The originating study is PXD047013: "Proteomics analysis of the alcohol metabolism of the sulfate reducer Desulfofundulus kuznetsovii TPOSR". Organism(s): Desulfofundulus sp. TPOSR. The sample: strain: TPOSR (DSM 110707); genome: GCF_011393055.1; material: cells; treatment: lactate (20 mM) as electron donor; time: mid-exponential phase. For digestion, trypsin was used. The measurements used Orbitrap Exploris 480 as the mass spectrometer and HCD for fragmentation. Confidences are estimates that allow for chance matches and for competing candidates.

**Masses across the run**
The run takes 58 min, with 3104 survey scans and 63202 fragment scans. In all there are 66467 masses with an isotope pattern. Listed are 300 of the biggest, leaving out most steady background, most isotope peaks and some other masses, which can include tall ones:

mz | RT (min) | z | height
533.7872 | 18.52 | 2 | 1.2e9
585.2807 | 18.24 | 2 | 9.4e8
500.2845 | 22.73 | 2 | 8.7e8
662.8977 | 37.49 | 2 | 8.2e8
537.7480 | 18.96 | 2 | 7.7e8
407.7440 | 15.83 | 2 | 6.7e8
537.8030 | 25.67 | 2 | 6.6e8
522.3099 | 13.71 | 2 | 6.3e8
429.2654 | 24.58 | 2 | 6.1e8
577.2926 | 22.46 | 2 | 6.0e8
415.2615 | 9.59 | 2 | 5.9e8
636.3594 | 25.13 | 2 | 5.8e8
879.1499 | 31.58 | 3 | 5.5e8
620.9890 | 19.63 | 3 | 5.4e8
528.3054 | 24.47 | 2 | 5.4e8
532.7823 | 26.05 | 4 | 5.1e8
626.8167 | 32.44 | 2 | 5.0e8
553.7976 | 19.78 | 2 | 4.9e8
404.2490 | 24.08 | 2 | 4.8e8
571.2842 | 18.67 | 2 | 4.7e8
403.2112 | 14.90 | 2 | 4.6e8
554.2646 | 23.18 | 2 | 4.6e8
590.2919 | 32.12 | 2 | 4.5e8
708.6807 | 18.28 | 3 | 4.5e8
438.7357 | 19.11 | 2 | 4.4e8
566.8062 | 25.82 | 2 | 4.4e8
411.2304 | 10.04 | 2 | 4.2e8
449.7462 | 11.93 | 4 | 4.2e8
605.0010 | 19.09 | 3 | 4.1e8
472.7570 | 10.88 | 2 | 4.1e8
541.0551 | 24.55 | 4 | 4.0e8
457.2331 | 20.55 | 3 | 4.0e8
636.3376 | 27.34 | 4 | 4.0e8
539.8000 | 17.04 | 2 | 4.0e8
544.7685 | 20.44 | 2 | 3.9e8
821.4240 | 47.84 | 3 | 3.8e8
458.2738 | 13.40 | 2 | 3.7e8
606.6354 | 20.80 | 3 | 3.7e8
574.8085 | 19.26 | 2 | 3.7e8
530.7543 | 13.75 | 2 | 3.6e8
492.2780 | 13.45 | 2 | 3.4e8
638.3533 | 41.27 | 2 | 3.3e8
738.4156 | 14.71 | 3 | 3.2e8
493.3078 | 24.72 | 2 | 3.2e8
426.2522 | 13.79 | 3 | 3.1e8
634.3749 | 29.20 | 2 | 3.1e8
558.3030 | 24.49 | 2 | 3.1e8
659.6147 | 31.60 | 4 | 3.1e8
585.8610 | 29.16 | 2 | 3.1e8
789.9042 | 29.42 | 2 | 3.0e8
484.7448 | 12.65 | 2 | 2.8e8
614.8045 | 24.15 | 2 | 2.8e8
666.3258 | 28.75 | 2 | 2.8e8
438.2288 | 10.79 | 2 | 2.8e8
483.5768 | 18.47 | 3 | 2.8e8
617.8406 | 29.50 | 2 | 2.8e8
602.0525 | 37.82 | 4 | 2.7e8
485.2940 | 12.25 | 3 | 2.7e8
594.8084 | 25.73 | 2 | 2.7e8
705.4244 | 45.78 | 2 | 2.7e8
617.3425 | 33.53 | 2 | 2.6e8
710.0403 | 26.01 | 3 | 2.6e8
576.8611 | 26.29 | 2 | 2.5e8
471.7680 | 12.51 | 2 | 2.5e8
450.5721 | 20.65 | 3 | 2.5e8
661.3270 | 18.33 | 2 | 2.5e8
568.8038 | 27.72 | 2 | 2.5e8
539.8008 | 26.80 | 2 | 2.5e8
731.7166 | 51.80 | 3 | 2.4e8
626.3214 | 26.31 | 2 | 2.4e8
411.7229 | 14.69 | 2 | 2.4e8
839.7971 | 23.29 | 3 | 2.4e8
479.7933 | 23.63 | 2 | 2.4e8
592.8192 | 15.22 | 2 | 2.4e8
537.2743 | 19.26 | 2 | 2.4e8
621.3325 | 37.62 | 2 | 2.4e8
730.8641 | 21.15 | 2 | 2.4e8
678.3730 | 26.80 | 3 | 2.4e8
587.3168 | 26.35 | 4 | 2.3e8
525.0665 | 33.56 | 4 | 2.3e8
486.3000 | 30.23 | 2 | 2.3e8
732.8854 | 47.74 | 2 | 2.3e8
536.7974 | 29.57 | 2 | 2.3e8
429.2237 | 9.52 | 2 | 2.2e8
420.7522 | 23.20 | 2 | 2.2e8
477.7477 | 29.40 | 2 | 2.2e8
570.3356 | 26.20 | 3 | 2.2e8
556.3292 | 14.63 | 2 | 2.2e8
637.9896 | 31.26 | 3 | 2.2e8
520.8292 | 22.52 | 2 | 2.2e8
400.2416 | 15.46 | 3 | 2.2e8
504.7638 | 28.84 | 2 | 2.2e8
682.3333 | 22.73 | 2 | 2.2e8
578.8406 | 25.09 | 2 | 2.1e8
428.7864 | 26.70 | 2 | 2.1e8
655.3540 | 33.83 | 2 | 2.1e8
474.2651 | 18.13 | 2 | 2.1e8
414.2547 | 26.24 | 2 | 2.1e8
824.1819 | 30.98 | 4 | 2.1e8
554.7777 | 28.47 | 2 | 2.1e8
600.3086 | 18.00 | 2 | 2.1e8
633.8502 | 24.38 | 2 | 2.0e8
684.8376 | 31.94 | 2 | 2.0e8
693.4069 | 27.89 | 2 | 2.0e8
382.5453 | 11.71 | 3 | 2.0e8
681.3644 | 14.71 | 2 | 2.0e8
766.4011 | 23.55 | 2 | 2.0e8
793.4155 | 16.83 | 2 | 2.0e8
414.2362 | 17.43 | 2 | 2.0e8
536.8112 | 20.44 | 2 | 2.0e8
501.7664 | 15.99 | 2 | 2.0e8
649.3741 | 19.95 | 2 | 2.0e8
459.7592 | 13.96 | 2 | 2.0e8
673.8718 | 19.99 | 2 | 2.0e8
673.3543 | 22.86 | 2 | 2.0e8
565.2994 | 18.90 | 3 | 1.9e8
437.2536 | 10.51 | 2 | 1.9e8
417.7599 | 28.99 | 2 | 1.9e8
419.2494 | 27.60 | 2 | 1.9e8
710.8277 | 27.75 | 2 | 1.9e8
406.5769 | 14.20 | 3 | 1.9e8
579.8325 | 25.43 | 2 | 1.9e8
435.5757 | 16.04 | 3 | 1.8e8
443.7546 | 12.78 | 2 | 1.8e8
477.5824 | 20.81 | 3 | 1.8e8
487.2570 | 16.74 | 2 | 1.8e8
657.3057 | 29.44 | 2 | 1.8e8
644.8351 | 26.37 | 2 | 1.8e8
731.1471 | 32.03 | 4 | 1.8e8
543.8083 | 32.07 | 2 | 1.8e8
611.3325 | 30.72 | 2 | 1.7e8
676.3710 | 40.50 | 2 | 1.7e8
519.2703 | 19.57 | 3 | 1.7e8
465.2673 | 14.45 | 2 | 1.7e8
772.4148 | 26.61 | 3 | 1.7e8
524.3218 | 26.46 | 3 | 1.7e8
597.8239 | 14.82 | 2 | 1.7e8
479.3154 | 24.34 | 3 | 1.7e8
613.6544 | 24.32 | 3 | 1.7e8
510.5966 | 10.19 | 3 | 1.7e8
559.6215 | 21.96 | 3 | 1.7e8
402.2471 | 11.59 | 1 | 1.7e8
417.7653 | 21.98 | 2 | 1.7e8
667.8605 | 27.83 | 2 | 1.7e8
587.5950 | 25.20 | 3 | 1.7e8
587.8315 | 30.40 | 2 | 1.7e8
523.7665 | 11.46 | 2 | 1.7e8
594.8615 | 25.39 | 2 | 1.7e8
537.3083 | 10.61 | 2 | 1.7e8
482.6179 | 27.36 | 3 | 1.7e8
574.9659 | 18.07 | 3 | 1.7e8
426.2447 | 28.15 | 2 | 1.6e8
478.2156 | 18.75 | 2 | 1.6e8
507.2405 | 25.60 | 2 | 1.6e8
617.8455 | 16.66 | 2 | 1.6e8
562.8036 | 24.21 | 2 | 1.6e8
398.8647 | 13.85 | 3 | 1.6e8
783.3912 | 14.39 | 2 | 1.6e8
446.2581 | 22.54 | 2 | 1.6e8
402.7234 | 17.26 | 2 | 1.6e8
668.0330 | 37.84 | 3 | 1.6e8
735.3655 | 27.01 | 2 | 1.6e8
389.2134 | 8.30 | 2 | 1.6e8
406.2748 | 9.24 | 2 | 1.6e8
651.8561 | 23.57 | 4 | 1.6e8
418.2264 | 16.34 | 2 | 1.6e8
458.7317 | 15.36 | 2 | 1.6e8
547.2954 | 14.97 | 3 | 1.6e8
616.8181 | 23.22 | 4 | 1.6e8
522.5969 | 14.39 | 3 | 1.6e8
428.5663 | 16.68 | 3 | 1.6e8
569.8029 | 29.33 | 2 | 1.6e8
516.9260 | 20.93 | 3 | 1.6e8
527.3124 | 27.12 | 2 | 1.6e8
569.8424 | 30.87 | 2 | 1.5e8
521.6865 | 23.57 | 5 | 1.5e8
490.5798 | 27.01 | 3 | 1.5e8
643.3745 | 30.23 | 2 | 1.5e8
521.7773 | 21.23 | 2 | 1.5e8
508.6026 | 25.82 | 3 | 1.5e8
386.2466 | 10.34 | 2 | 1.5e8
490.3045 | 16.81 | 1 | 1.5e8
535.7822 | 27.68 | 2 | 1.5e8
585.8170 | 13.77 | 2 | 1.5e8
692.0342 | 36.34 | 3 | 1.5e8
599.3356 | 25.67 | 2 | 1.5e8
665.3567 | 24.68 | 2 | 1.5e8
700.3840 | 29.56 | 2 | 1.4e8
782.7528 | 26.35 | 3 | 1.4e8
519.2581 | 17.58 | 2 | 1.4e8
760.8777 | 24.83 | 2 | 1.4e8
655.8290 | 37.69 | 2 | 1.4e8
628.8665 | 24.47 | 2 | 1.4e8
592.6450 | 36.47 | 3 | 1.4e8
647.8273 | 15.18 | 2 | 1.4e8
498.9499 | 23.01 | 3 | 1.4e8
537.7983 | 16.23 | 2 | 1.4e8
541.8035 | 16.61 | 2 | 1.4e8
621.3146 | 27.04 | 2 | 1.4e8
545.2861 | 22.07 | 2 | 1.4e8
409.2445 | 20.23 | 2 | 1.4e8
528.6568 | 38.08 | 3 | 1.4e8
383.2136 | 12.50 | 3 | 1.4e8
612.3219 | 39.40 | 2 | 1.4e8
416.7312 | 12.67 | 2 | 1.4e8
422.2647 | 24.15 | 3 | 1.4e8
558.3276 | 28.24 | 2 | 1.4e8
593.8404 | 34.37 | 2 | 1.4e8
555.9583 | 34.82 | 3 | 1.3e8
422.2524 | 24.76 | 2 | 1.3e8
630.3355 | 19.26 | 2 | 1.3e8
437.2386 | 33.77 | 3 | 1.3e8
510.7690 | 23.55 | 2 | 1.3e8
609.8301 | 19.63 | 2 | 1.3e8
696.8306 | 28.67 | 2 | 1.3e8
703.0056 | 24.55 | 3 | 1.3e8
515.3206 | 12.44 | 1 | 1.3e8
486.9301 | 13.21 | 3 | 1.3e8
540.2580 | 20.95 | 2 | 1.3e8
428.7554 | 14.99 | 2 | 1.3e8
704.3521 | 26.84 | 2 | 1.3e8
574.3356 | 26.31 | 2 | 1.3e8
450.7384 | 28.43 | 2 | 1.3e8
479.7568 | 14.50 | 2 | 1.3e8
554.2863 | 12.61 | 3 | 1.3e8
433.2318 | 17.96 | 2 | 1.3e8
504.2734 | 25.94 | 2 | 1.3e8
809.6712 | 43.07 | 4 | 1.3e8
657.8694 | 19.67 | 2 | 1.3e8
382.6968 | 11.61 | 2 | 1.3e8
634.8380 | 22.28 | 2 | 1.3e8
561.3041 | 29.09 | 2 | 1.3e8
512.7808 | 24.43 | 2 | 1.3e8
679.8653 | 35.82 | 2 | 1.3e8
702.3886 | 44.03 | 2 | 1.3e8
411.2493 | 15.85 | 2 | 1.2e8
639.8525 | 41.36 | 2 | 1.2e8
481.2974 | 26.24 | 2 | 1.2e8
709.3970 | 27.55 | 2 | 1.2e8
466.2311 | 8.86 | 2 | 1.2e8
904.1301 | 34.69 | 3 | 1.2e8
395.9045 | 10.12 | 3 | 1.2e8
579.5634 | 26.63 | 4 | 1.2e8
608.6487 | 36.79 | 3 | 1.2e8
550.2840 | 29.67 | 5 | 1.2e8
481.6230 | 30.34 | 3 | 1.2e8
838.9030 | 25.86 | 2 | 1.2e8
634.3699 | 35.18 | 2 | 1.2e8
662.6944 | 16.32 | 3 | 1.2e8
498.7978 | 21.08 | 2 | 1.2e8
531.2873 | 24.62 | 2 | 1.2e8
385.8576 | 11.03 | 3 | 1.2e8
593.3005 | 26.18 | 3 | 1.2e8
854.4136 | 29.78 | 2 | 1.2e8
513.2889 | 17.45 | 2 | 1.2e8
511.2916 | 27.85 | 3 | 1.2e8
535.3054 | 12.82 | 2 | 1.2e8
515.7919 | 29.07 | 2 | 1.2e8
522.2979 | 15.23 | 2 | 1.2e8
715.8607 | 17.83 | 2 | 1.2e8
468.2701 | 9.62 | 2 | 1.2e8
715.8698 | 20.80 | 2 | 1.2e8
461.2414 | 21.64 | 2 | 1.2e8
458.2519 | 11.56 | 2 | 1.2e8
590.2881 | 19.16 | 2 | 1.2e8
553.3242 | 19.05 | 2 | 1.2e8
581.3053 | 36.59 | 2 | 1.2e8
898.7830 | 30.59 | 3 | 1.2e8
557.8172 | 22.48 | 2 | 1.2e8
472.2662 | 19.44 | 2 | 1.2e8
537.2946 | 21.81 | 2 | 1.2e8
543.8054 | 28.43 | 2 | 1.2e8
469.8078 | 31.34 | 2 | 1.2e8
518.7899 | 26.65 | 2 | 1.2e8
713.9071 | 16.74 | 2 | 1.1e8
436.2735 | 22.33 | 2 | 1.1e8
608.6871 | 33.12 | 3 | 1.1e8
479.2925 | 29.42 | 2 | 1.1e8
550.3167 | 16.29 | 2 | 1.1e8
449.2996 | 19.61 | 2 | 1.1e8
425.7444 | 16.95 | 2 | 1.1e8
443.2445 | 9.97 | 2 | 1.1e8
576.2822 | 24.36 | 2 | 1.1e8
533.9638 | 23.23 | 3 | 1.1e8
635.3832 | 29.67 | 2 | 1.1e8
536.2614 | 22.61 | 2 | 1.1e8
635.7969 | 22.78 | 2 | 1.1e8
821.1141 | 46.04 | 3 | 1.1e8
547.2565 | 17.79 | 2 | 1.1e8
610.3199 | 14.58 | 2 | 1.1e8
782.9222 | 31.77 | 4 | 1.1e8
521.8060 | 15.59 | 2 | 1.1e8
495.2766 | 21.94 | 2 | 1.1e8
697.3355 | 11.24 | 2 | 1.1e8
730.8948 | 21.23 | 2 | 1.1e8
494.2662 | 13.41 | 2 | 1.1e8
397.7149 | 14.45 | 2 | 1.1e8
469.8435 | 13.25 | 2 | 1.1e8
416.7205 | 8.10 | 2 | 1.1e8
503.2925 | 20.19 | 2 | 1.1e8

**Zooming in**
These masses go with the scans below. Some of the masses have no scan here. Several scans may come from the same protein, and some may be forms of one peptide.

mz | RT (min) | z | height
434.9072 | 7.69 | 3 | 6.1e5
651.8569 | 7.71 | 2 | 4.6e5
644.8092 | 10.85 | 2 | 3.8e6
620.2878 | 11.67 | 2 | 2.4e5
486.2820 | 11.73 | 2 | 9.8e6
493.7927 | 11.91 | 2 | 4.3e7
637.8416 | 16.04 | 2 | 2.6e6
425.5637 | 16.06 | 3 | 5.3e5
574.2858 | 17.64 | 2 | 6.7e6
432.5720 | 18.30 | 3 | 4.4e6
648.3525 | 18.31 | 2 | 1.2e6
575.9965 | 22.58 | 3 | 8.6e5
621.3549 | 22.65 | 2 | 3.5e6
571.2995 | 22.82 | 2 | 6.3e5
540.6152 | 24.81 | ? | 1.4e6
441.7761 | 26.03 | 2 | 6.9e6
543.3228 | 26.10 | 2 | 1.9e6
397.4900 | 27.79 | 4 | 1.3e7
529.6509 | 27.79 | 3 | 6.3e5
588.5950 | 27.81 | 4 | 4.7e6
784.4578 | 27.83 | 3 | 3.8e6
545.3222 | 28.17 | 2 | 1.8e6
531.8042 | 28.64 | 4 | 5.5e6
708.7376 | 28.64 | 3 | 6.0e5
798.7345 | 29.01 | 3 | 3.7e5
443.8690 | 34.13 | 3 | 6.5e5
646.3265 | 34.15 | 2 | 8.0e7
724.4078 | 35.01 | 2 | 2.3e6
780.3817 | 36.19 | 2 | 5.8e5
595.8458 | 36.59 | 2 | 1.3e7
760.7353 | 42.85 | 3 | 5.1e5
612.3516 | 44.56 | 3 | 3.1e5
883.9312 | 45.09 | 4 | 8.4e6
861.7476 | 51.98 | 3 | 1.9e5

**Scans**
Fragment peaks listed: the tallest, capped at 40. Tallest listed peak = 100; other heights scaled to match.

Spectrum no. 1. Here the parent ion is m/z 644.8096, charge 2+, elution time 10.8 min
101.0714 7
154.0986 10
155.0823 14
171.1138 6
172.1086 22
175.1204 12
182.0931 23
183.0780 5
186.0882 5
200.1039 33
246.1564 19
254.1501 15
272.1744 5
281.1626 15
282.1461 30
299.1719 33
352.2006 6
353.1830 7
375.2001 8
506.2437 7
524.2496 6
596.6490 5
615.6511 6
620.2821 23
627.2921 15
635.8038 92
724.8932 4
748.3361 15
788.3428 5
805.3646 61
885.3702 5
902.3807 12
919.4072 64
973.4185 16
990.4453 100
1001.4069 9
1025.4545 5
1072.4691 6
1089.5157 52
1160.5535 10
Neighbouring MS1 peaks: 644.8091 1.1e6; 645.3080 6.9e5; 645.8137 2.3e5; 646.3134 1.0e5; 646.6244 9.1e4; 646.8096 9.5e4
Rank 1: QAVANGQNMEAR (confidence 99%)
Source protein: Iron-containing alcohol dehydrogenase (GFC01_00315, A0A6N7IMC2, Desulfofundulus thermobenzoicus)
Ions assigned:
101.0714 a1
171.1138 int(AV)
172.1086 a2
175.1204 y1
182.0931 b2-18
183.0780 b2-17
186.0882 int(AN)
200.1039 b2
246.1564 y2
281.1626 b3-18
282.1461 b3-17
299.1719 b3
352.2006 b4-18
353.1830 b4-17
375.2001 y3
506.2437 y4
524.2496 b6-17
620.2821 y5
635.8038 precursor-18^2
748.3361 y6
788.3428 y7-17
805.3646 y7
902.3807 y8-17
919.4072 y8
973.4185 y9-17
990.4453 y9
1025.4545 b10-18
1089.5157 y10
1160.5535 y11

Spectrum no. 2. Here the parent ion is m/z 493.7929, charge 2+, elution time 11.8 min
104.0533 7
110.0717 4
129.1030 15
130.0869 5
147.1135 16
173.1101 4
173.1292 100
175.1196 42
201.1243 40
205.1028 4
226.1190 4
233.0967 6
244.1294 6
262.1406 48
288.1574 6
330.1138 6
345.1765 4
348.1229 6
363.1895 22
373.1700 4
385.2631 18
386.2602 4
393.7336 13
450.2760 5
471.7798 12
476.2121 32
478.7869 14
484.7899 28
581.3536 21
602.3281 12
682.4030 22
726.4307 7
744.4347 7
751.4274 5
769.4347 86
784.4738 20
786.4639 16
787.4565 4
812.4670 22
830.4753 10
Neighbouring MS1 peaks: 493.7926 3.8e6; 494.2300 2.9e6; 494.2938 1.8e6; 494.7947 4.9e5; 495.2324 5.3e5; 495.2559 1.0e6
Rank 1: SLSTGRPLR (confidence 95%)
Source protein: Tyrosine--tRNA ligase (tyrS, A0A1M6F513, Desulfofundulus thermosubterraneus)
Ions assigned:
173.1292 a2
175.1196 y1
201.1243 b2
288.1574 b3
385.2631 y3
393.7336 y7^2
450.2760 y8^2
484.7899 precursor-18^2
581.3536 y5-17
602.3281 b6
682.4030 y6-17
769.4347 y7-17
784.4738 a8
786.4639 y7
812.4670 b8

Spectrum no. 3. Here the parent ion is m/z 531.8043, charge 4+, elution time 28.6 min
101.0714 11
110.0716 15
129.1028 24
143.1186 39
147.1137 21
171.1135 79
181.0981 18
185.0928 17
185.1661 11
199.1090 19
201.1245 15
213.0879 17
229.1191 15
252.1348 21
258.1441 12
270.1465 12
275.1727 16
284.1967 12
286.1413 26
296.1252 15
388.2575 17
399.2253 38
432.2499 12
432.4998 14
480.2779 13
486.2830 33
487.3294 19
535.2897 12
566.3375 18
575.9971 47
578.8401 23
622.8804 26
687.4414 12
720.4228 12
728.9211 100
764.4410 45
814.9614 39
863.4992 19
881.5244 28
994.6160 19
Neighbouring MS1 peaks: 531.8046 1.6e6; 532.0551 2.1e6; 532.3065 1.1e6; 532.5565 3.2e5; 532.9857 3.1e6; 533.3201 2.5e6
Rank 1: LGLDPTAPDIHLGHTVVLQK (confidence 99%)
Source protein: Tyrosine--tRNA ligase (tyrS, A0A1M6F513, Desulfofundulus thermosubterraneus)
Ions assigned:
101.0714 imm Q
110.0716 imm H
129.1028 y1-18
143.1186 a2
147.1137 y1
171.1135 b2
181.0981 int(PT-18)
185.0928 int(DP-28)
199.1090 int(PT)
201.1245 int(TV)
213.0879 int(DP)
229.1191 int(LD)
252.1348 int(PTA-18)
258.1441 y2-17
270.1465 int(PTA)
275.1727 y2
284.1967 b3
286.1413 int(GLD)
388.2575 y3
399.2253 b4
486.2830 y13^3
487.3294 y4
566.3375 y10^2
575.9971 y16^3
622.8804 y11^2
687.4414 y6
728.9211 y13^2
764.4410 y14^2
814.9614 y15^2
881.5244 y8
994.6160 y9

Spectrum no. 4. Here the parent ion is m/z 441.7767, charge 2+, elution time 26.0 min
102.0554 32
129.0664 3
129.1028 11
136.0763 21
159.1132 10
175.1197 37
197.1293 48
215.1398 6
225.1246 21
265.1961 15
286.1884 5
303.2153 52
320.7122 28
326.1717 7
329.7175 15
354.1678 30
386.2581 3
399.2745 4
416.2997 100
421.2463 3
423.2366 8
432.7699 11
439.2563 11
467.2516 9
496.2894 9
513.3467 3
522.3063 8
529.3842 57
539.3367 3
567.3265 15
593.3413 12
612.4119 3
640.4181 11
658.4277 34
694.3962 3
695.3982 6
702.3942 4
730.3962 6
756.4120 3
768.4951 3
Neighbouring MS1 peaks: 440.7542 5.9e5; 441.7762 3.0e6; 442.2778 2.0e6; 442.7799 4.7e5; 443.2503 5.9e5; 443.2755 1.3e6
Rank 1: [-17.0265]-QLEIIKR (confidence 99%)
Source protein: Tyrosine--tRNA ligase (tyrS, A0A1M6F513, Desulfofundulus thermosubterraneus)
Ions assigned:
102.0554 imm E
175.1197 y1
197.1293 a2
225.1246 b2
265.1961 y4^2
286.1884 y2-17
303.2153 y2
320.7122 y5-18^2
326.1717 a3
329.7175 y5^2
354.1678 b3
386.2581 y6^2
399.2745 y3-17
416.2997 y3
432.7699 precursor-18^2
439.2563 a4
467.2516 b4
529.3842 y4
640.4181 y5-18
658.4277 y5

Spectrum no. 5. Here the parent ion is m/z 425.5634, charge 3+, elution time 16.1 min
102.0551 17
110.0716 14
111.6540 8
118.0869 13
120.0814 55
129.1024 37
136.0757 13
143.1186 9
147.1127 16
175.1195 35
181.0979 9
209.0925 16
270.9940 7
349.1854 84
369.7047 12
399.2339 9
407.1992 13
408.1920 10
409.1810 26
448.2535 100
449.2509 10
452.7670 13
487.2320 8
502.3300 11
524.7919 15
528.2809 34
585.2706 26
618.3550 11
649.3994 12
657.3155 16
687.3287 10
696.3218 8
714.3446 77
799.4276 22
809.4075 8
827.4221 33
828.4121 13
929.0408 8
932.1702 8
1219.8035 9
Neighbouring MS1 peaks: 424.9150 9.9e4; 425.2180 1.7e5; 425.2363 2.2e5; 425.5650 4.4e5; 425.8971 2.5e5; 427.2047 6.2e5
Rank 1: RLEEEGLVSSR (confidence 99%)
Source protein: a variant or close relative of Transcriptional regulator, PadR family (SAMN02745219_02394, A0A1M6IQ05, Desulfofundulus thermosubterraneus)
Ions assigned:
102.0551 imm E
175.1195 y1
349.1854 y3
399.2339 b3
448.2535 y4
528.2809 b4
618.3550 y6
657.3155 b5
696.3218 b6-18
714.3446 b6
809.4075 b7-18
827.4221 b7

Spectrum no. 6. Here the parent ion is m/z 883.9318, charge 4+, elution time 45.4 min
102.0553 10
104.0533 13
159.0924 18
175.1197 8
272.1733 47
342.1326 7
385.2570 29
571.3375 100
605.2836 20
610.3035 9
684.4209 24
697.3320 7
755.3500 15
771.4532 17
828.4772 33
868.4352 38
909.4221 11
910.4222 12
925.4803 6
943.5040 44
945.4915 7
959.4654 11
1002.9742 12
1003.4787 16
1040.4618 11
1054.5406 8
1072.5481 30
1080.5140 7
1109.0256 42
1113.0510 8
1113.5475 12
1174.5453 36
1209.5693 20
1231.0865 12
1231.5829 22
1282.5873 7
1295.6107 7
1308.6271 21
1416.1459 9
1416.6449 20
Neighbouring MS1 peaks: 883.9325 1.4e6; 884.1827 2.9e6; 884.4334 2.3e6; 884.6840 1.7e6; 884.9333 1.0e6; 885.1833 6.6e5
Rank 1: VFQQHDLPDEVPEFHVSPDMLE[+14.0157]DGGIW[+15.9949]LPR (confidence 35%)
Source protein: Tyrosine--tRNA ligase (tyrS, A0A1M6F513, Desulfofundulus thermosubterraneus), if the peptide is right
Ions assigned:
102.0553 imm E
104.0533 imm M
159.0924 imm W
175.1197 y1
272.1733 y2
342.1326 int(PDE)
385.2570 y3
605.2836 b10^2
610.3035 int(PEFHV)
697.3320 int(PEFHVS)
755.3500 b6
868.4352 b7
959.4654 b16^2
1002.9742 b17^2
1003.4787 b17^2 M+1
1054.5406 y9-18
1072.5481 y9
1080.5140 b9
1109.0256 b19^2
1113.0510 y19^2
1113.5475 y19^2 M+1
1174.5453 b20^2
1209.5693 b10
1231.0865 b21^2
1231.5829 b21^2 M+1
1308.6271 b11

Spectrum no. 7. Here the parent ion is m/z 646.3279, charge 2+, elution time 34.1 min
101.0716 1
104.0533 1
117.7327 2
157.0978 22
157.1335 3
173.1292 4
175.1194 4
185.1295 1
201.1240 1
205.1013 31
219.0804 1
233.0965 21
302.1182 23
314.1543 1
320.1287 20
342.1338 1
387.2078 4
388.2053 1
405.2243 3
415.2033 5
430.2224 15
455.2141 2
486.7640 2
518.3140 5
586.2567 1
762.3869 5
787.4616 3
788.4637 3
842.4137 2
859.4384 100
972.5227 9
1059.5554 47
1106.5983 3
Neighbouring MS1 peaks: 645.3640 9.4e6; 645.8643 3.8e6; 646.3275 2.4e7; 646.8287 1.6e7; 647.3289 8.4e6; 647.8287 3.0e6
Rank 1: TMSLPDELMVR (confidence 99%)
Source protein: Tyrosine--tRNA ligase (tyrS, A0A1M6F513, Desulfofundulus thermosubterraneus)
Ions assigned:
104.0533 imm M
173.1292 int(SL-28)
175.1194 y1
201.1240 int(SL)
205.1013 a2
219.0804 int(MS)
233.0965 b2
302.1182 b3-18
320.1287 b3
342.1338 int(PDE)
388.2053 y3-17
415.2033 b4-18
430.2224 y7^2
455.2141 int(LPDE)
486.7640 y8^2
518.3140 y4
586.2567 int(PDELM)
762.3869 y6
842.4137 y7-17
859.4384 y7
972.5227 y8
1059.5554 y9

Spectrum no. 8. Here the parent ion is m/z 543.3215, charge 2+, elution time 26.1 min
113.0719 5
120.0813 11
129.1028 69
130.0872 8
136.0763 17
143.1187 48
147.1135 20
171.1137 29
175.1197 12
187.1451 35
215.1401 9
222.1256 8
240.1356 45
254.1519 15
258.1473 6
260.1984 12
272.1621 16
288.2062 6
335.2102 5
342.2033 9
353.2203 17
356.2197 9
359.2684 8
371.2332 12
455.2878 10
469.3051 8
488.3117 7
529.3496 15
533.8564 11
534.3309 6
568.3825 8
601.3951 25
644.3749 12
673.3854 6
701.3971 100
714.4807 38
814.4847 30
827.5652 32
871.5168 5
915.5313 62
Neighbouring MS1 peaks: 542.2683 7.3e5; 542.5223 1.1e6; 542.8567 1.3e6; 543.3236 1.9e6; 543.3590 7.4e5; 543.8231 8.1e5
Rank 1: AVTLGDQIIR (confidence 99%)
Source protein: acetyl-CoA C-acetyltransferase (SAMN02745219_03168, A0A1M6LK81, Desulfofundulus thermosubterraneus)
Ions assigned:
143.1187 a2
171.1137 b2
175.1197 y1
187.1451 int(TL-28)
215.1401 int(TL)
254.1519 b3-18
272.1621 b3
288.2062 y2
529.3496 y4
644.3749 y5
701.3971 y6
814.4847 y7
915.5313 y8
Probably mixed in: EKIILEVIK/2 at m/z 542.86, with y1 147.1135, b2 258.1473, y2 260.1984, y3 359.2684, b3 371.2332, y4 488.3117, y5 601.3951, y6 714.4807, y7 827.5652

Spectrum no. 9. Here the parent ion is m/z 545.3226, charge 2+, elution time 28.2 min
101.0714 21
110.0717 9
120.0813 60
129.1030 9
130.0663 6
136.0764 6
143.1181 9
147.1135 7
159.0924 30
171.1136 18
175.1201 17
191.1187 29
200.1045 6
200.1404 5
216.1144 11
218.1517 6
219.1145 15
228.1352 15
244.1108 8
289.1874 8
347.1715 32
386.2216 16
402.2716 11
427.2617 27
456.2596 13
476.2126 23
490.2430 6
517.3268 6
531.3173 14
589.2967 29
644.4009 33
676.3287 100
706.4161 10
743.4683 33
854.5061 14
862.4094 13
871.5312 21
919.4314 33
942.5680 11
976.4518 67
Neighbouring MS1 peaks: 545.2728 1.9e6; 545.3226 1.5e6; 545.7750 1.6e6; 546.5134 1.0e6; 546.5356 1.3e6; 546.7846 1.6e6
Rank 1: FAQVIELAAK (confidence 99%)
Source protein: Tyrosine--tRNA ligase (tyrS, A0A1M6F513, Desulfofundulus thermosubterraneus)
Ions assigned:
101.0714 imm Q
120.0813 imm F
129.1030 y1-18
147.1135 y1
191.1187 a2
200.1404 y2-18
218.1517 y2
219.1145 b2
289.1874 y3
347.1715 b3
402.2716 y4
427.2617 y8-18^2
531.3173 y5
644.4009 y6
743.4683 y7
854.5061 y8-17
871.5312 y8
942.5680 y9

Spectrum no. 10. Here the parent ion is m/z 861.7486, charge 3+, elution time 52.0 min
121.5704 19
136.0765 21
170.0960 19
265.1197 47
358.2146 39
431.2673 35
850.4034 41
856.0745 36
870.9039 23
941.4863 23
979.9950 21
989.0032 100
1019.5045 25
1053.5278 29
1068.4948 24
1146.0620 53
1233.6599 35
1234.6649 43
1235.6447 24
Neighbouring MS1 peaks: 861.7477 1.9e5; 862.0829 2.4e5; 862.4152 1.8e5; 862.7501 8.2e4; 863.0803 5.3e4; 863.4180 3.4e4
Rank 1: no confident match

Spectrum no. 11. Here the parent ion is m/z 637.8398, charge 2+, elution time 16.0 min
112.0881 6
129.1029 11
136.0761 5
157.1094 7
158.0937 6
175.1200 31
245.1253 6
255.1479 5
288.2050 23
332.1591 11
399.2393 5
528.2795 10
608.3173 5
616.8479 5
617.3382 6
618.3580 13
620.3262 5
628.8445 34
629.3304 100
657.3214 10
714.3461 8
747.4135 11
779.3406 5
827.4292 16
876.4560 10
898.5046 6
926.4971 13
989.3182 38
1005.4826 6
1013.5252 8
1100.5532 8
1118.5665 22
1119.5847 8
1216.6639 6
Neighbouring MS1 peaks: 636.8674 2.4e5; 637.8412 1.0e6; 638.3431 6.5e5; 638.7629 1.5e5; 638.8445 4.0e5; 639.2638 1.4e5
Same neutral mass as scan 5, at another charge and at about the same time. The peaks in common include scan 5's b3, b4, b5, b6, b7, y1 and y6.
Rank 1: RLEEEGLVSSR (confidence 99%)
Source protein: a variant or close relative of Transcriptional regulator, PadR family (SAMN02745219_02394, A0A1M6IQ05, Desulfofundulus thermosubterraneus)
Ions assigned:
112.0881 imm R-17
157.1094 y1-18
158.0937 y1-17
175.1200 y1
245.1253 y2-17
332.1591 y3-17
399.2393 b3
528.2795 b4
618.3580 y6
628.8445 precursor-18^2
629.3304 precursor-17^2
657.3214 b5
714.3461 b6
747.4135 y7
827.4292 b7
876.4560 y8
898.5046 a8
926.4971 b8
1005.4826 y9
1013.5252 b9
1100.5532 b10
1118.5665 y10

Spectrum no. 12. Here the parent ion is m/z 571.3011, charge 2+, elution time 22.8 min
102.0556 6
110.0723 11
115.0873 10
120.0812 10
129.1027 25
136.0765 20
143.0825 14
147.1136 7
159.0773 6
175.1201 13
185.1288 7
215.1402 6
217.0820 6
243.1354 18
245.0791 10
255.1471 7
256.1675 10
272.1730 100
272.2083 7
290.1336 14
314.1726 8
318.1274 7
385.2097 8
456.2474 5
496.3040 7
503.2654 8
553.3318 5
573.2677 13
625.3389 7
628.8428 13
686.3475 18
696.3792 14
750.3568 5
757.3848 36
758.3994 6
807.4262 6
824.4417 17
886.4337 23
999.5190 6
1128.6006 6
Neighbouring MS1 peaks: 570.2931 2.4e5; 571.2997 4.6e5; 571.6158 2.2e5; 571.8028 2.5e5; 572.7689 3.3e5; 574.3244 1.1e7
Rank 1: AALEALDADPR (confidence 99%)
Source protein: Haloacid dehalogenase superfamily, subfamily IA, variant 3 with third motif having DD or ED/haloacid dehalogenase superfamily, subfamily IA, variant 1 with third motif having Dx(3-4)D or Dx(3-4)E (SAMN02745219_02056, A0A1M6HN82, Desulfofundulus thermosubterraneus)
Ions assigned:
102.0556 imm E
115.0873 a2
143.0825 b2
175.1201 y1
185.1288 int(AL)
215.1402 int(LE-28)
243.1354 int(LE)
255.1471 y2-17
256.1675 b3
272.1730 y2
314.1726 int(ALE)
385.2097 b4
456.2474 b5
573.2677 y5
686.3475 y6
757.3848 y7
886.4337 y8
999.5190 y9

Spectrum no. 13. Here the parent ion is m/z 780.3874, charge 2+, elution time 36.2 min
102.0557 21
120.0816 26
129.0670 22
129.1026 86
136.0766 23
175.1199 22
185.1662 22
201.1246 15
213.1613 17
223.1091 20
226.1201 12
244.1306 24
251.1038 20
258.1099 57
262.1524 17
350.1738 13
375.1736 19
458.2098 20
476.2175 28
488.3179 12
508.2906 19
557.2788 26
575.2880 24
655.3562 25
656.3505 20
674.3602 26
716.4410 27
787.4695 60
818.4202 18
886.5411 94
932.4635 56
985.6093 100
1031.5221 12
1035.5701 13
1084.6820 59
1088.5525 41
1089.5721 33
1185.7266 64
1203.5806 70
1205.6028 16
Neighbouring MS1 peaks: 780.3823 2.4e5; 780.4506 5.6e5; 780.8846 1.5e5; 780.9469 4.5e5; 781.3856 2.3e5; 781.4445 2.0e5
Rank 1: AGEVDGVNYFFVSR (confidence 90%)
Source protein: Guanylate kinase (gmk, A0A1M6BQT3, Desulfofundulus thermosubterraneus)
Ions assigned:
102.0557 imm E
120.0816 imm F
129.0670 b2
136.0766 imm Y
175.1199 y1
258.1099 b3
262.1524 y2
458.2098 int(YFF)
508.2906 y4
557.2788 int(YFFV)
655.3562 y5
818.4202 y6
932.4635 y7
1031.5221 y8
1088.5525 y9
1203.5806 y10
Probably mixed in: MDKTVVVAVETLVR/2 at m/z 780.45, with b4 476.2175, y4 488.3179, b5 575.2880, y7 787.4695, y8 886.5411, y9 985.6093, y11 1185.7266

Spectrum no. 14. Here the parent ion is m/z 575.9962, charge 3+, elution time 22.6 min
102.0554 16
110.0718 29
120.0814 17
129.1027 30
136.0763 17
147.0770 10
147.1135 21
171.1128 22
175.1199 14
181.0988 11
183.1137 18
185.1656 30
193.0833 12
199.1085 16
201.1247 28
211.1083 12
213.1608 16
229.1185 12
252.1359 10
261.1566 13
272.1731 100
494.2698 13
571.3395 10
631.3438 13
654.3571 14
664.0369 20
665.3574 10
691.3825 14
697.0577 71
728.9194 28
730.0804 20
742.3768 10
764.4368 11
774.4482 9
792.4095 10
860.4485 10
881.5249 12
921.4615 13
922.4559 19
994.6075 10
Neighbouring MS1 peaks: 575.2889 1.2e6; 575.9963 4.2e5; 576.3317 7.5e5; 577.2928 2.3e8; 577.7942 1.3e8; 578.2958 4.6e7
Against scan 3, this peptide measures about 398.22 Da lighter. Recurring here: that scan's y1, y8, y9, y13^2 and y14^2.
Rank 1: PTAPDIHLGHTVVLQK (confidence 90%)
Source protein: Tyrosine--tRNA ligase (tyrS, A0A1M6F513, Desulfofundulus thermosubterraneus)
Ions assigned:
110.0718 imm H
129.1027 y1-18
147.1135 y1
171.1128 a2
181.0988 b2-18
199.1085 b2
252.1359 b3-18
728.9194 y13^2
764.4368 y14^2
881.5249 y8
994.6075 y9

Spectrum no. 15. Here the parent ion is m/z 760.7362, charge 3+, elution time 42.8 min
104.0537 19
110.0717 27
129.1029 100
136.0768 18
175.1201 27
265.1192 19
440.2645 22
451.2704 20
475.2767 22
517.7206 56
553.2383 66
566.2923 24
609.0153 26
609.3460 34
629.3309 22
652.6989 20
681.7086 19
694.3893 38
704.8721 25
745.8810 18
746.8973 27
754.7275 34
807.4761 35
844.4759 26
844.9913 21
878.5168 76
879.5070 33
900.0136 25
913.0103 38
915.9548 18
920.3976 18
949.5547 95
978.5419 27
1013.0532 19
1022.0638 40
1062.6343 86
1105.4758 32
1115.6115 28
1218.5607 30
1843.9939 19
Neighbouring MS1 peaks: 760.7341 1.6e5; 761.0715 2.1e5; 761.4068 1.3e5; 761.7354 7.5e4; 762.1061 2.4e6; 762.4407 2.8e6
Rank 1: not identified

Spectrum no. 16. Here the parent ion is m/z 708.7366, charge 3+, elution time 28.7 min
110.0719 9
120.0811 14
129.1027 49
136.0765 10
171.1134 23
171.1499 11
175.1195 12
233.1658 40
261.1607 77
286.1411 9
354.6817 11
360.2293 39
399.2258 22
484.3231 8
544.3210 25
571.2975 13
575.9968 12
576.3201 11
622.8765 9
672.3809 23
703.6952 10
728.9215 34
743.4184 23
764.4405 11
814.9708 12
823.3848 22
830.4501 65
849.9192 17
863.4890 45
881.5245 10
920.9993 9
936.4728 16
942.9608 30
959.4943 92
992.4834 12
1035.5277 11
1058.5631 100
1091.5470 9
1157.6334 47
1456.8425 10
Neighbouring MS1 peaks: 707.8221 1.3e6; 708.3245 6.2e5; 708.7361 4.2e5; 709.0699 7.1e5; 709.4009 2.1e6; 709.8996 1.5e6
The same neutral mass as scan 3, at another charge and at about the same time. Shared peaks include scan 3's b2, b4, y8, y11^2, y13^2, y14^2 and y15^2.
Rank 1: LGLDPTAPDIHLGHTVVLQK (confidence 90%)
Source protein: Tyrosine--tRNA ligase (tyrS, A0A1M6F513, Desulfofundulus thermosubterraneus)
Ions assigned:
110.0719 imm H
129.1027 y1-18
171.1134 b2
399.2258 b4
622.8765 y11^2
728.9215 y13^2
764.4405 y14^2
814.9708 y15^2
863.4890 y16^2
881.5245 y8
920.9993 y17^2
1456.8425 y13

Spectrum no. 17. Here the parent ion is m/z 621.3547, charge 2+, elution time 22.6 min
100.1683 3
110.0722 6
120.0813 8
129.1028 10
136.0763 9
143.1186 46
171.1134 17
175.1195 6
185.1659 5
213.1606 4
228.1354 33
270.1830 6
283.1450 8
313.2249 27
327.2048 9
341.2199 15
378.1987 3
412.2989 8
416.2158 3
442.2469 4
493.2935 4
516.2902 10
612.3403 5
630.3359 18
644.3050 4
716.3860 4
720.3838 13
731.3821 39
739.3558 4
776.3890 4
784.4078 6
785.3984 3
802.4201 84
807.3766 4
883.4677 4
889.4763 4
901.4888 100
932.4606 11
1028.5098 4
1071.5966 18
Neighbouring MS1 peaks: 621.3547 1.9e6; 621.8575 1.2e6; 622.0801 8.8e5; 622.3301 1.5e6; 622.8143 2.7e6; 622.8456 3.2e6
Rank 1: GIGIVATNGGNIR (confidence 99%)
Source protein: Iron-containing alcohol dehydrogenase (GFC01_00315, A0A6N7IMC2, Desulfofundulus thermobenzoicus)
Ions assigned:
143.1186 a2
171.1134 b2
175.1195 y1
185.1659 int(IV-28)
213.1606 int(IV)
228.1354 b3
270.1830 int(GIV)
313.2249 a4
341.2199 b4
442.2469 y4-17
516.2902 y5
630.3359 y6
731.3821 y7
784.4078 y8-18
785.3984 y8-17
802.4201 y8
901.4888 y9
1071.5966 y11

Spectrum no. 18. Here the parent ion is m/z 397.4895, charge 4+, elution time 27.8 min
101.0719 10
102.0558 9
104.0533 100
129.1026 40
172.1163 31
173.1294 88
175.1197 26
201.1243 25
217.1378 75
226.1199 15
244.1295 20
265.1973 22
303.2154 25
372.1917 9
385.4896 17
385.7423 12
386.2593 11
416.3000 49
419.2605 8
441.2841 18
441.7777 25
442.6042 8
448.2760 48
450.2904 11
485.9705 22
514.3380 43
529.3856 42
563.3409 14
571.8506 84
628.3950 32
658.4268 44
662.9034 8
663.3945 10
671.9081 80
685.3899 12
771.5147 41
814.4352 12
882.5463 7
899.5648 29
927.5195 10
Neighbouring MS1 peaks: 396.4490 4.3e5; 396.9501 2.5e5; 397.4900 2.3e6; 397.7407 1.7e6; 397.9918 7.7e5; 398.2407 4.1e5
Compared with scan 4, the neutral mass is about 704.39 Da heavier. Recurring here: that scan's y1, y2, y3, y4, y4^2, y5 and y6^2.
Rank 1: MLSIDKQLEIIKR (confidence 99%)
Source protein: Tyrosine--tRNA ligase (tyrS, A0A1M6F513, Desulfofundulus thermosubterraneus)
Ions assigned:
101.0719 imm Q
102.0558 imm E
104.0533 imm M
173.1294 int(LS-28)
175.1197 y1
201.1243 int(LS)
217.1378 a2
244.1295 int(DK)
265.1973 y4^2
303.2154 y2
372.1917 int(DKQ)
386.2593 y6^2
416.3000 y3
419.2605 y10^3
441.2841 y7-18^2
441.7777 y7-17^2
448.2760 y11^3
450.2904 y7^2
485.9705 y12^3
514.3380 y8^2
529.3856 y4
563.3409 y9-17^2
571.8506 y9^2
628.3950 y10^2
658.4268 y5
662.9034 y11-18^2
663.3945 y11-17^2
671.9081 y11^2
771.5147 y6
882.5463 y7-17
899.5648 y7

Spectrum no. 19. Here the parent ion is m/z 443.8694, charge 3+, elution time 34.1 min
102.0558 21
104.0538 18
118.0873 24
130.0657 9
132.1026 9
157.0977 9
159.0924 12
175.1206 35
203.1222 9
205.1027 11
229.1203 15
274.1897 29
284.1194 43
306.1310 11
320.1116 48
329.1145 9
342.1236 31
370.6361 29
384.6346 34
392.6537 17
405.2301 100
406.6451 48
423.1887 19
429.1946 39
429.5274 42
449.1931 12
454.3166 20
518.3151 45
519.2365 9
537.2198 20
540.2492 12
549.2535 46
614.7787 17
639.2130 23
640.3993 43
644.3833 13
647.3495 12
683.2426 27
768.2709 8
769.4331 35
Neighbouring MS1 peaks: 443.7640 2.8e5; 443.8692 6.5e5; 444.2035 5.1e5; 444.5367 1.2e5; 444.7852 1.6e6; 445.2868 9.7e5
Compared with scan 7, the neutral mass is about 37.95 Da heavier. Shared peaks include scan 7's y1 and y4. Moved by the same mass, divided by the ion's charge: scan 7's y7^2 to 449.1931.
Rank 1: TMSLPDELMVR plus a calcium ion in place of two protons (+37.947 Da), site not determined (confidence 90%)
Source protein: Tyrosine--tRNA ligase (tyrS, A0A1M6F513, Desulfofundulus thermosubterraneus)
Ions assigned:
102.0558 imm E
104.0538 imm M
175.1206 y1
203.1222 y3^2
205.1027 a2
274.1897 y2
405.2301 y3
449.1931 y7^2
518.3151 y4
540.2492 y9-18^2
549.2535 y9^2
614.7787 y10^2
647.3495 y5
683.2426 b6

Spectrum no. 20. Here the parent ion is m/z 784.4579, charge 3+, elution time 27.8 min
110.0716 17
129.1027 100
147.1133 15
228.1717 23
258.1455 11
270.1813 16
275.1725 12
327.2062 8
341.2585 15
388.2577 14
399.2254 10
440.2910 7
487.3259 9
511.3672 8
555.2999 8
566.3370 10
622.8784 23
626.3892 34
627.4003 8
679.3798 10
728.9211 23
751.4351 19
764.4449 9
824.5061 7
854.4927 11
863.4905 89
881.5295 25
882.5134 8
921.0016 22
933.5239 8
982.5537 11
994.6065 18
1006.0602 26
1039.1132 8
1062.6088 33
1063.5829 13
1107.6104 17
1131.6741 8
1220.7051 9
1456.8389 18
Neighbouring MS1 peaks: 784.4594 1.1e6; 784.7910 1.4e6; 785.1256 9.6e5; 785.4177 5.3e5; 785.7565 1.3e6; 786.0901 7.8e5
Compared with scan 3, this peptide measures about 227.16 Da heavier. Shared peaks include that scan's y2, y3, y4, y8, y9, y10^2, y11^2 and y13^2. Moved by the same mass: scan 3's b3 to 511.3672 (b5 here), b4 to 626.3892 (b6 here).
Rank 1: VKLGLDPTAPDIHLGHTVVLQK (confidence 99%)
Source protein: Tyrosine--tRNA ligase (tyrS, A0A1M6F513, Desulfofundulus thermosubterraneus)
Ions assigned:
110.0716 imm H
129.1027 y1-18
147.1133 y1
228.1717 b2
258.1455 y2-17
275.1725 y2
341.2585 b3
388.2577 y3
399.2254 int(LGLD)
440.2910 int(VVLQ)
487.3259 y4
511.3672 b5
566.3370 y10^2
622.8784 y11^2
626.3892 b6
679.3798 b13^2
728.9211 y13^2
751.4351 y21^3
764.4449 b15^2
824.5061 y7
854.4927 y16-18^2
863.4905 y16^2
881.5295 y8
921.0016 y17^2
982.5537 b19^2
994.6065 y9
1006.0602 y19^2
1039.1132 b20^2
1062.6088 y20^2
1107.6104 b11
1131.6741 y10
1220.7051 b12
1456.8389 y13

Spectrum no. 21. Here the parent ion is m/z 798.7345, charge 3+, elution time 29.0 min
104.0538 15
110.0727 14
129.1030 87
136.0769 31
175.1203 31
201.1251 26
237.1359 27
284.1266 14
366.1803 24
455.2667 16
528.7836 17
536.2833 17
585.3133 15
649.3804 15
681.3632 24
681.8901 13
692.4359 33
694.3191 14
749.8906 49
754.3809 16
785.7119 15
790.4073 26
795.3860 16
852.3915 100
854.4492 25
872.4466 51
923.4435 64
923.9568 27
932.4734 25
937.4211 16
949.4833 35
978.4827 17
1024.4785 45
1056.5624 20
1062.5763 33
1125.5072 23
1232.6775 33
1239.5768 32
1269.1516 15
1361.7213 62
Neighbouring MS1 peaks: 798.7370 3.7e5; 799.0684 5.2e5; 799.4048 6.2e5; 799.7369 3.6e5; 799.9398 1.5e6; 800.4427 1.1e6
Rank 1: SSKPMPPFIAVNTTAGTASEMTR (confidence 90%)
Source protein: Iron-containing alcohol dehydrogenase (GFC01_00315, A0A6N7IMC2, Desulfofundulus thermobenzoicus)
Ions assigned:
104.0538 imm M
175.1203 y1
455.2667 int(PPFI)
528.7836 b10^2
694.3191 y6
795.3860 y7
852.3915 y8
872.4466 b8
923.4435 y9
923.9568 y18-17^2
932.4734 y18^2
1024.4785 y10
1056.5624 b10
1239.5768 y12

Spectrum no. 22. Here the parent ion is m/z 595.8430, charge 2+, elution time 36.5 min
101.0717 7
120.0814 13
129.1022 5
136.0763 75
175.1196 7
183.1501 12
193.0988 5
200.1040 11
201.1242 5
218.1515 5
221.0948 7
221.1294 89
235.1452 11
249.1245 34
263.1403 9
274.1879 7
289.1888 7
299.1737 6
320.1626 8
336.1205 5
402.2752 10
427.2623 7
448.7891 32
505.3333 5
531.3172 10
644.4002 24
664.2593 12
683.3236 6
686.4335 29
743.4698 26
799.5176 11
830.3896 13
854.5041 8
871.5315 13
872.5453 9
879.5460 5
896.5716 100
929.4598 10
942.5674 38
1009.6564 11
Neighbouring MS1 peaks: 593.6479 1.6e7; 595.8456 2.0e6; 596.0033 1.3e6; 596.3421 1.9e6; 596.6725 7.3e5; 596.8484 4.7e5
Against scan 9, the neutral mass is about 101.04 Da heavier. The peaks in common include scan 9's y2, y3, y4, y5, y6, y7, y8 and y9. Moved by the same mass: scan 9's b2 to 320.1626 (b3 here).
Rank 1: TFAQVIELAAK (confidence 99%)
Source protein: Tyrosine--tRNA ligase (tyrS, A0A1M6F513, Desulfofundulus thermosubterraneus)
Ions assigned:
101.0717 imm Q
120.0814 imm F
129.1022 y1-18
200.1040 int(AQ)
201.1242 y2-17
218.1515 y2
221.1294 a2
249.1245 b2
289.1888 y3
299.1737 int(AQV)
320.1626 b3
402.2752 y4
427.2623 y8-18^2
531.3172 y5
644.4002 y6
743.4698 y7
854.5041 y8-17
871.5315 y8
942.5674 y9

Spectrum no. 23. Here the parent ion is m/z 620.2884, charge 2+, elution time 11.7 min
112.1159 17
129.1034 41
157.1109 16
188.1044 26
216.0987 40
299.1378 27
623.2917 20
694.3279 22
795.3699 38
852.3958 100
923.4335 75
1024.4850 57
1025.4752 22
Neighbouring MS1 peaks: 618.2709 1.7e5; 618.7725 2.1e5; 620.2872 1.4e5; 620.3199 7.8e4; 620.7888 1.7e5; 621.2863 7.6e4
Against scan 21, the neutral mass is about 1154.62 Da lighter. Recurring here: scan 21's y6, y7, y8, y9 and y10.
Rank 1: NTTAGTASEMTR (confidence 99%)
Source protein: Iron-containing alcohol dehydrogenase (GFC01_00315, A0A6N7IMC2, Desulfofundulus thermobenzoicus)
Ions assigned:
157.1109 y1-18
188.1044 a2
216.0987 b2
299.1378 b3-18
623.2917 y5
694.3279 y6
795.3699 y7
852.3958 y8
923.4335 y9
1024.4850 y10

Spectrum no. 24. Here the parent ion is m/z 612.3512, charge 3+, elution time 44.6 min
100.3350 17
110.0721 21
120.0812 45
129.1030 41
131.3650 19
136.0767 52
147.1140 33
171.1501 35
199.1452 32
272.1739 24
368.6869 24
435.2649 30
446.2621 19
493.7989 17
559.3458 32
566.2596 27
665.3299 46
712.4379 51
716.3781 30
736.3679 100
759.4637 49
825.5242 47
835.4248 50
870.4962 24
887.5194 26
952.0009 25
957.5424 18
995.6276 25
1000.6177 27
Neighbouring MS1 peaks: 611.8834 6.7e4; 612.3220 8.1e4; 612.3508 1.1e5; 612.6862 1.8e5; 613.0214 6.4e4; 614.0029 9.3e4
Rank 1: HVEEAVAVLQSILVAEK (confidence 99%)
Source protein: Guanylate kinase (gmk, A0A1M6BQT3, Desulfofundulus thermosubterraneus)
Ions assigned:
110.0721 imm H
129.1030 y1-18
147.1140 y1
368.6869 b7^2
435.2649 y8-18^2
446.2621 y4
559.3458 y5
566.2596 b5
665.3299 b6
736.3679 b7
759.4637 y7
835.4248 b8
870.4962 y8-17
887.5194 y8
1000.6177 y9

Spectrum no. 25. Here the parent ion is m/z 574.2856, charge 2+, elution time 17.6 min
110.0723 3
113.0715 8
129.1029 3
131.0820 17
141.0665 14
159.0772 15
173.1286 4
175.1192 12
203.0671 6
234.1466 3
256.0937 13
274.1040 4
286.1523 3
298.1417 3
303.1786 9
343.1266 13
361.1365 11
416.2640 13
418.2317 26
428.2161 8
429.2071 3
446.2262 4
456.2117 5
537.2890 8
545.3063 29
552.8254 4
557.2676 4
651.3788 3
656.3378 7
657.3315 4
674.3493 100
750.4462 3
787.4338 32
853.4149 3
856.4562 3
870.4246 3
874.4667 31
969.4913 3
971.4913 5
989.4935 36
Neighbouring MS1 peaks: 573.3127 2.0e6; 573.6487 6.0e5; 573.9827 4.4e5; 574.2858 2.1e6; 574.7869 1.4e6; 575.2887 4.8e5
Rank 1: GTDSIEEIQR (confidence 99%)
Source protein: Guanylate kinase (gmk, A0A1M6BQT3, Desulfofundulus thermosubterraneus)
Ions assigned:
131.0820 a2
141.0665 b2-18
159.0772 b2
175.1192 y1
203.0671 int(DS)
256.0937 b3-18
274.1040 b3
286.1523 y2-17
303.1786 y2
343.1266 b4-18
361.1365 b4
416.2640 y3
456.2117 b5-18
545.3063 y4
656.3378 y5-18
674.3493 y5
787.4338 y6
856.4562 y7-18
874.4667 y7
971.4913 y8-18
989.4935 y8

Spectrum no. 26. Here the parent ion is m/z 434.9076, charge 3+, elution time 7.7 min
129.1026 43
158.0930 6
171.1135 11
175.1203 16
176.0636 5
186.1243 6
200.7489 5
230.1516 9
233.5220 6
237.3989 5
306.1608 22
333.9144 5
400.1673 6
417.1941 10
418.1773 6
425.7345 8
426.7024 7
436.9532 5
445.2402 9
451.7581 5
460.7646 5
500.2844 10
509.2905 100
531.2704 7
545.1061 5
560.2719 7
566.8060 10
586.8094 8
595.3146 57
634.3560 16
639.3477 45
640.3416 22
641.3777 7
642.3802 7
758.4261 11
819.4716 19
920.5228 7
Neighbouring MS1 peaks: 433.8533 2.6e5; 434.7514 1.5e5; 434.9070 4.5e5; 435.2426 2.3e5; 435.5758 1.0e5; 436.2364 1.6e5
Rank 1: IGDPTGKTETRK (confidence 99%)
Source protein: Tyrosine--tRNA ligase (tyrS, A0A1M6F513, Desulfofundulus thermosubterraneus)
Ions assigned:
129.1026 y1-18
171.1135 b2
186.1243 int(GK)
230.1516 int(KT)
451.7581 y8-18^2
460.7646 y8^2
500.2844 y9-18^2
509.2905 y9^2
566.8060 y10^2
595.3146 y11^2
634.3560 y5
819.4716 y7
920.5228 y8

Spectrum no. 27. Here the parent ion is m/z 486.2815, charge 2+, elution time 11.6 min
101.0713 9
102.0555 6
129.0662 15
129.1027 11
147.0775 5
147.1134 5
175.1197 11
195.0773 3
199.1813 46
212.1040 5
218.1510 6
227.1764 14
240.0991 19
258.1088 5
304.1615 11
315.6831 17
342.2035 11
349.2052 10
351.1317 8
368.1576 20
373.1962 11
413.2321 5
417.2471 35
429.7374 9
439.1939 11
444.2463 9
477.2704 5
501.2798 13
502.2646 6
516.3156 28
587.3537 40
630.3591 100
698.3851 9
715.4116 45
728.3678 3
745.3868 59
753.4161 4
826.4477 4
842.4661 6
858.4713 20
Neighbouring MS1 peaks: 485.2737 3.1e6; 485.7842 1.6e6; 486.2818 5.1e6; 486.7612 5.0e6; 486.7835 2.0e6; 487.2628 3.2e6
Rank 1: ILDPERTK (confidence 90%)
Source protein: Tyrosine--tRNA ligase (tyrS, A0A1M6F513, Desulfofundulus thermosubterraneus)
Ions assigned:
102.0555 imm E
129.1027 y1-18
147.1134 y1
199.1813 a2
227.1764 b2
315.6831 y5^2
342.2035 b3
373.1962 y6^2
413.2321 b7^2
429.7374 y7^2
630.3591 y5
745.3868 y6
858.4713 y7

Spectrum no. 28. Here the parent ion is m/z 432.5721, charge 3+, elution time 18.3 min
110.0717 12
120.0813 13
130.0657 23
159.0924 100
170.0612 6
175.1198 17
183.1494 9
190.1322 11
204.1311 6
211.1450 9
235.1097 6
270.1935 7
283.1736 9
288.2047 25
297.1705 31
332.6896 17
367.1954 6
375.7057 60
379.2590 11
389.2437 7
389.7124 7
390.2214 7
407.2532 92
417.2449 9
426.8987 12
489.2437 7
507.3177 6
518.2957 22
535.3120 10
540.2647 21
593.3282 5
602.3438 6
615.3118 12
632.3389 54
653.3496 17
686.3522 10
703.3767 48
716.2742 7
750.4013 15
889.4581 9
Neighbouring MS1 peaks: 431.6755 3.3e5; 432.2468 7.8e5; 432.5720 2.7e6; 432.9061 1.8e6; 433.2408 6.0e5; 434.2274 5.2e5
Rank 1: RLHWANTELR (confidence 99%)
Source protein: Guanylate kinase (gmk, A0A1M6BQT3, Desulfofundulus thermosubterraneus)
Ions assigned:
110.0717 imm H
159.0924 imm W
175.1198 y1
204.1311 b3^2
270.1935 b2
288.2047 y2
297.1705 b4^2
332.6896 b5^2
379.2590 a3
389.2437 b3-18
389.7124 b6^2
407.2532 b3
417.2449 y3
426.8987 precursor-17^3
518.2957 y4
593.3282 b4
615.3118 y5-17
632.3389 y5
686.3522 y6-17
703.3767 y6
889.4581 y7

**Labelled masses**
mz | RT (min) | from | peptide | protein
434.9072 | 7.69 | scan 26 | IGDPTGKTETRK | tyrS
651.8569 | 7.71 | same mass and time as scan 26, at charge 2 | IGDPTGKTETRK | tyrS
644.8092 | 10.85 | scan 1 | QAVANGQNMEAR | Iron-containing alcohol dehydrogenase (A0A6N7IMC2)
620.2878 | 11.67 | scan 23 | NTTAGTASEMTR | Iron-containing alcohol dehydrogenase (A0A6N7IMC2)
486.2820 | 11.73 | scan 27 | ILDPERTK | tyrS
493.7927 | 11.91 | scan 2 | SLSTGRPLR | tyrS
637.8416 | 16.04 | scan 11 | RLEEEGLVSSR | a variant or close relative of Transcriptional regulator, PadR family (A0A1M6IQ05)
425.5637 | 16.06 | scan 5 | RLEEEGLVSSR | a variant or close relative of Transcriptional regulator, PadR family (A0A1M6IQ05)
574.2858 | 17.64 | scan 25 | GTDSIEEIQR | gmk
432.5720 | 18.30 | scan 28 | RLHWANTELR | gmk
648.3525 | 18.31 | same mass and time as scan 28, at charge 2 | RLHWANTELR | gmk
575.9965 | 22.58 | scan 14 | PTAPDIHLGHTVVLQK | tyrS
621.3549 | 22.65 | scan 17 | GIGIVATNGGNIR | Iron-containing alcohol dehydrogenase (A0A6N7IMC2)
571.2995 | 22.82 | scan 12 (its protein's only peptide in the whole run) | AALEALDADPR | Haloacid dehalogenase superfamily, subfamily IA, variant 3 with third motif having DD or ED/haloacid dehalogenase superfamily, subfamily IA, variant 1 with third motif having Dx(3-4)D or Dx(3-4)E (A0A1M6HN82) (rests on one peptide)
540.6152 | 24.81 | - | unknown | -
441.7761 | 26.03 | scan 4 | [-17.0265]-QLEIIKR | tyrS
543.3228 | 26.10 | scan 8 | AVTLGDQIIR | acetyl-CoA C-acetyltransferase (A0A1M6LK81)
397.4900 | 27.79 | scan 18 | MLSIDKQLEIIKR | tyrS
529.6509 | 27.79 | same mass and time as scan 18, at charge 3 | MLSIDKQLEIIKR | tyrS
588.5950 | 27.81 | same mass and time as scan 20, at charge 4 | VKLGLDPTAPDIHLGHTVVLQK | tyrS
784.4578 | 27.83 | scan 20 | VKLGLDPTAPDIHLGHTVVLQK | tyrS
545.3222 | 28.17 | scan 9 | FAQVIELAAK | tyrS
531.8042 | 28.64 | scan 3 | LGLDPTAPDIHLGHTVVLQK | tyrS
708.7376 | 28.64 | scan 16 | LGLDPTAPDIHLGHTVVLQK | tyrS
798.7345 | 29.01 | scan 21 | SSKPMPPFIAVNTTAGTASEMTR | Iron-containing alcohol dehydrogenase (A0A6N7IMC2)
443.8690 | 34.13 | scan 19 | TMSLPDELMVR with a calcium ion in place of two protons (+37.947 Da); the site is not settled | tyrS
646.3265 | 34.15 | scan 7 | TMSLPDELMVR | tyrS
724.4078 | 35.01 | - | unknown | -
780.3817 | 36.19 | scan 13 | AGEVDGVNYFFVSR | gmk
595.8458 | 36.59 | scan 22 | TFAQVIELAAK | tyrS
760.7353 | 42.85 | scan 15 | unknown | -
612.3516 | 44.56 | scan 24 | HVEEAVAVLQSILVAEK | gmk
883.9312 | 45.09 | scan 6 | VFQQHDLPDEVPEFHVSPDMLE[+14.0157]DGGIW[+15.9949]LPR (only a guess) | tyrS, if the peptide is right
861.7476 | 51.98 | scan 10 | unknown | -

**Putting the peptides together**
- Scans 1, 17, 21 and 23: 4 peptides of Iron-containing alcohol dehydrogenase (GFC01_00315, A0A6N7IMC2, Desulfofundulus thermobenzoicus). These scans cover residues 110-122, 130-152 and 233-244 of its 387 residues.
- Scans 2, 3, 4, 7, 9, 14, 16, 18, 19, 20, 22, 26 and 27: 11 peptides of Tyrosine--tRNA ligase (tyrS, A0A1M6F513, Desulfofundulus thermosubterraneus). These scans cover residues 1-13, 31-61, 83-94, 115-122, 134-144 and 252-262 of its 408 residues. Scan 6 may belong here too.
- Scans 13, 24, 25 and 28: 4 peptides of Guanylate kinase (gmk, A0A1M6BQT3, Desulfofundulus thermosubterraneus). These scans cover residues 38-51, 131-150 and 163-179 of its 202 residues.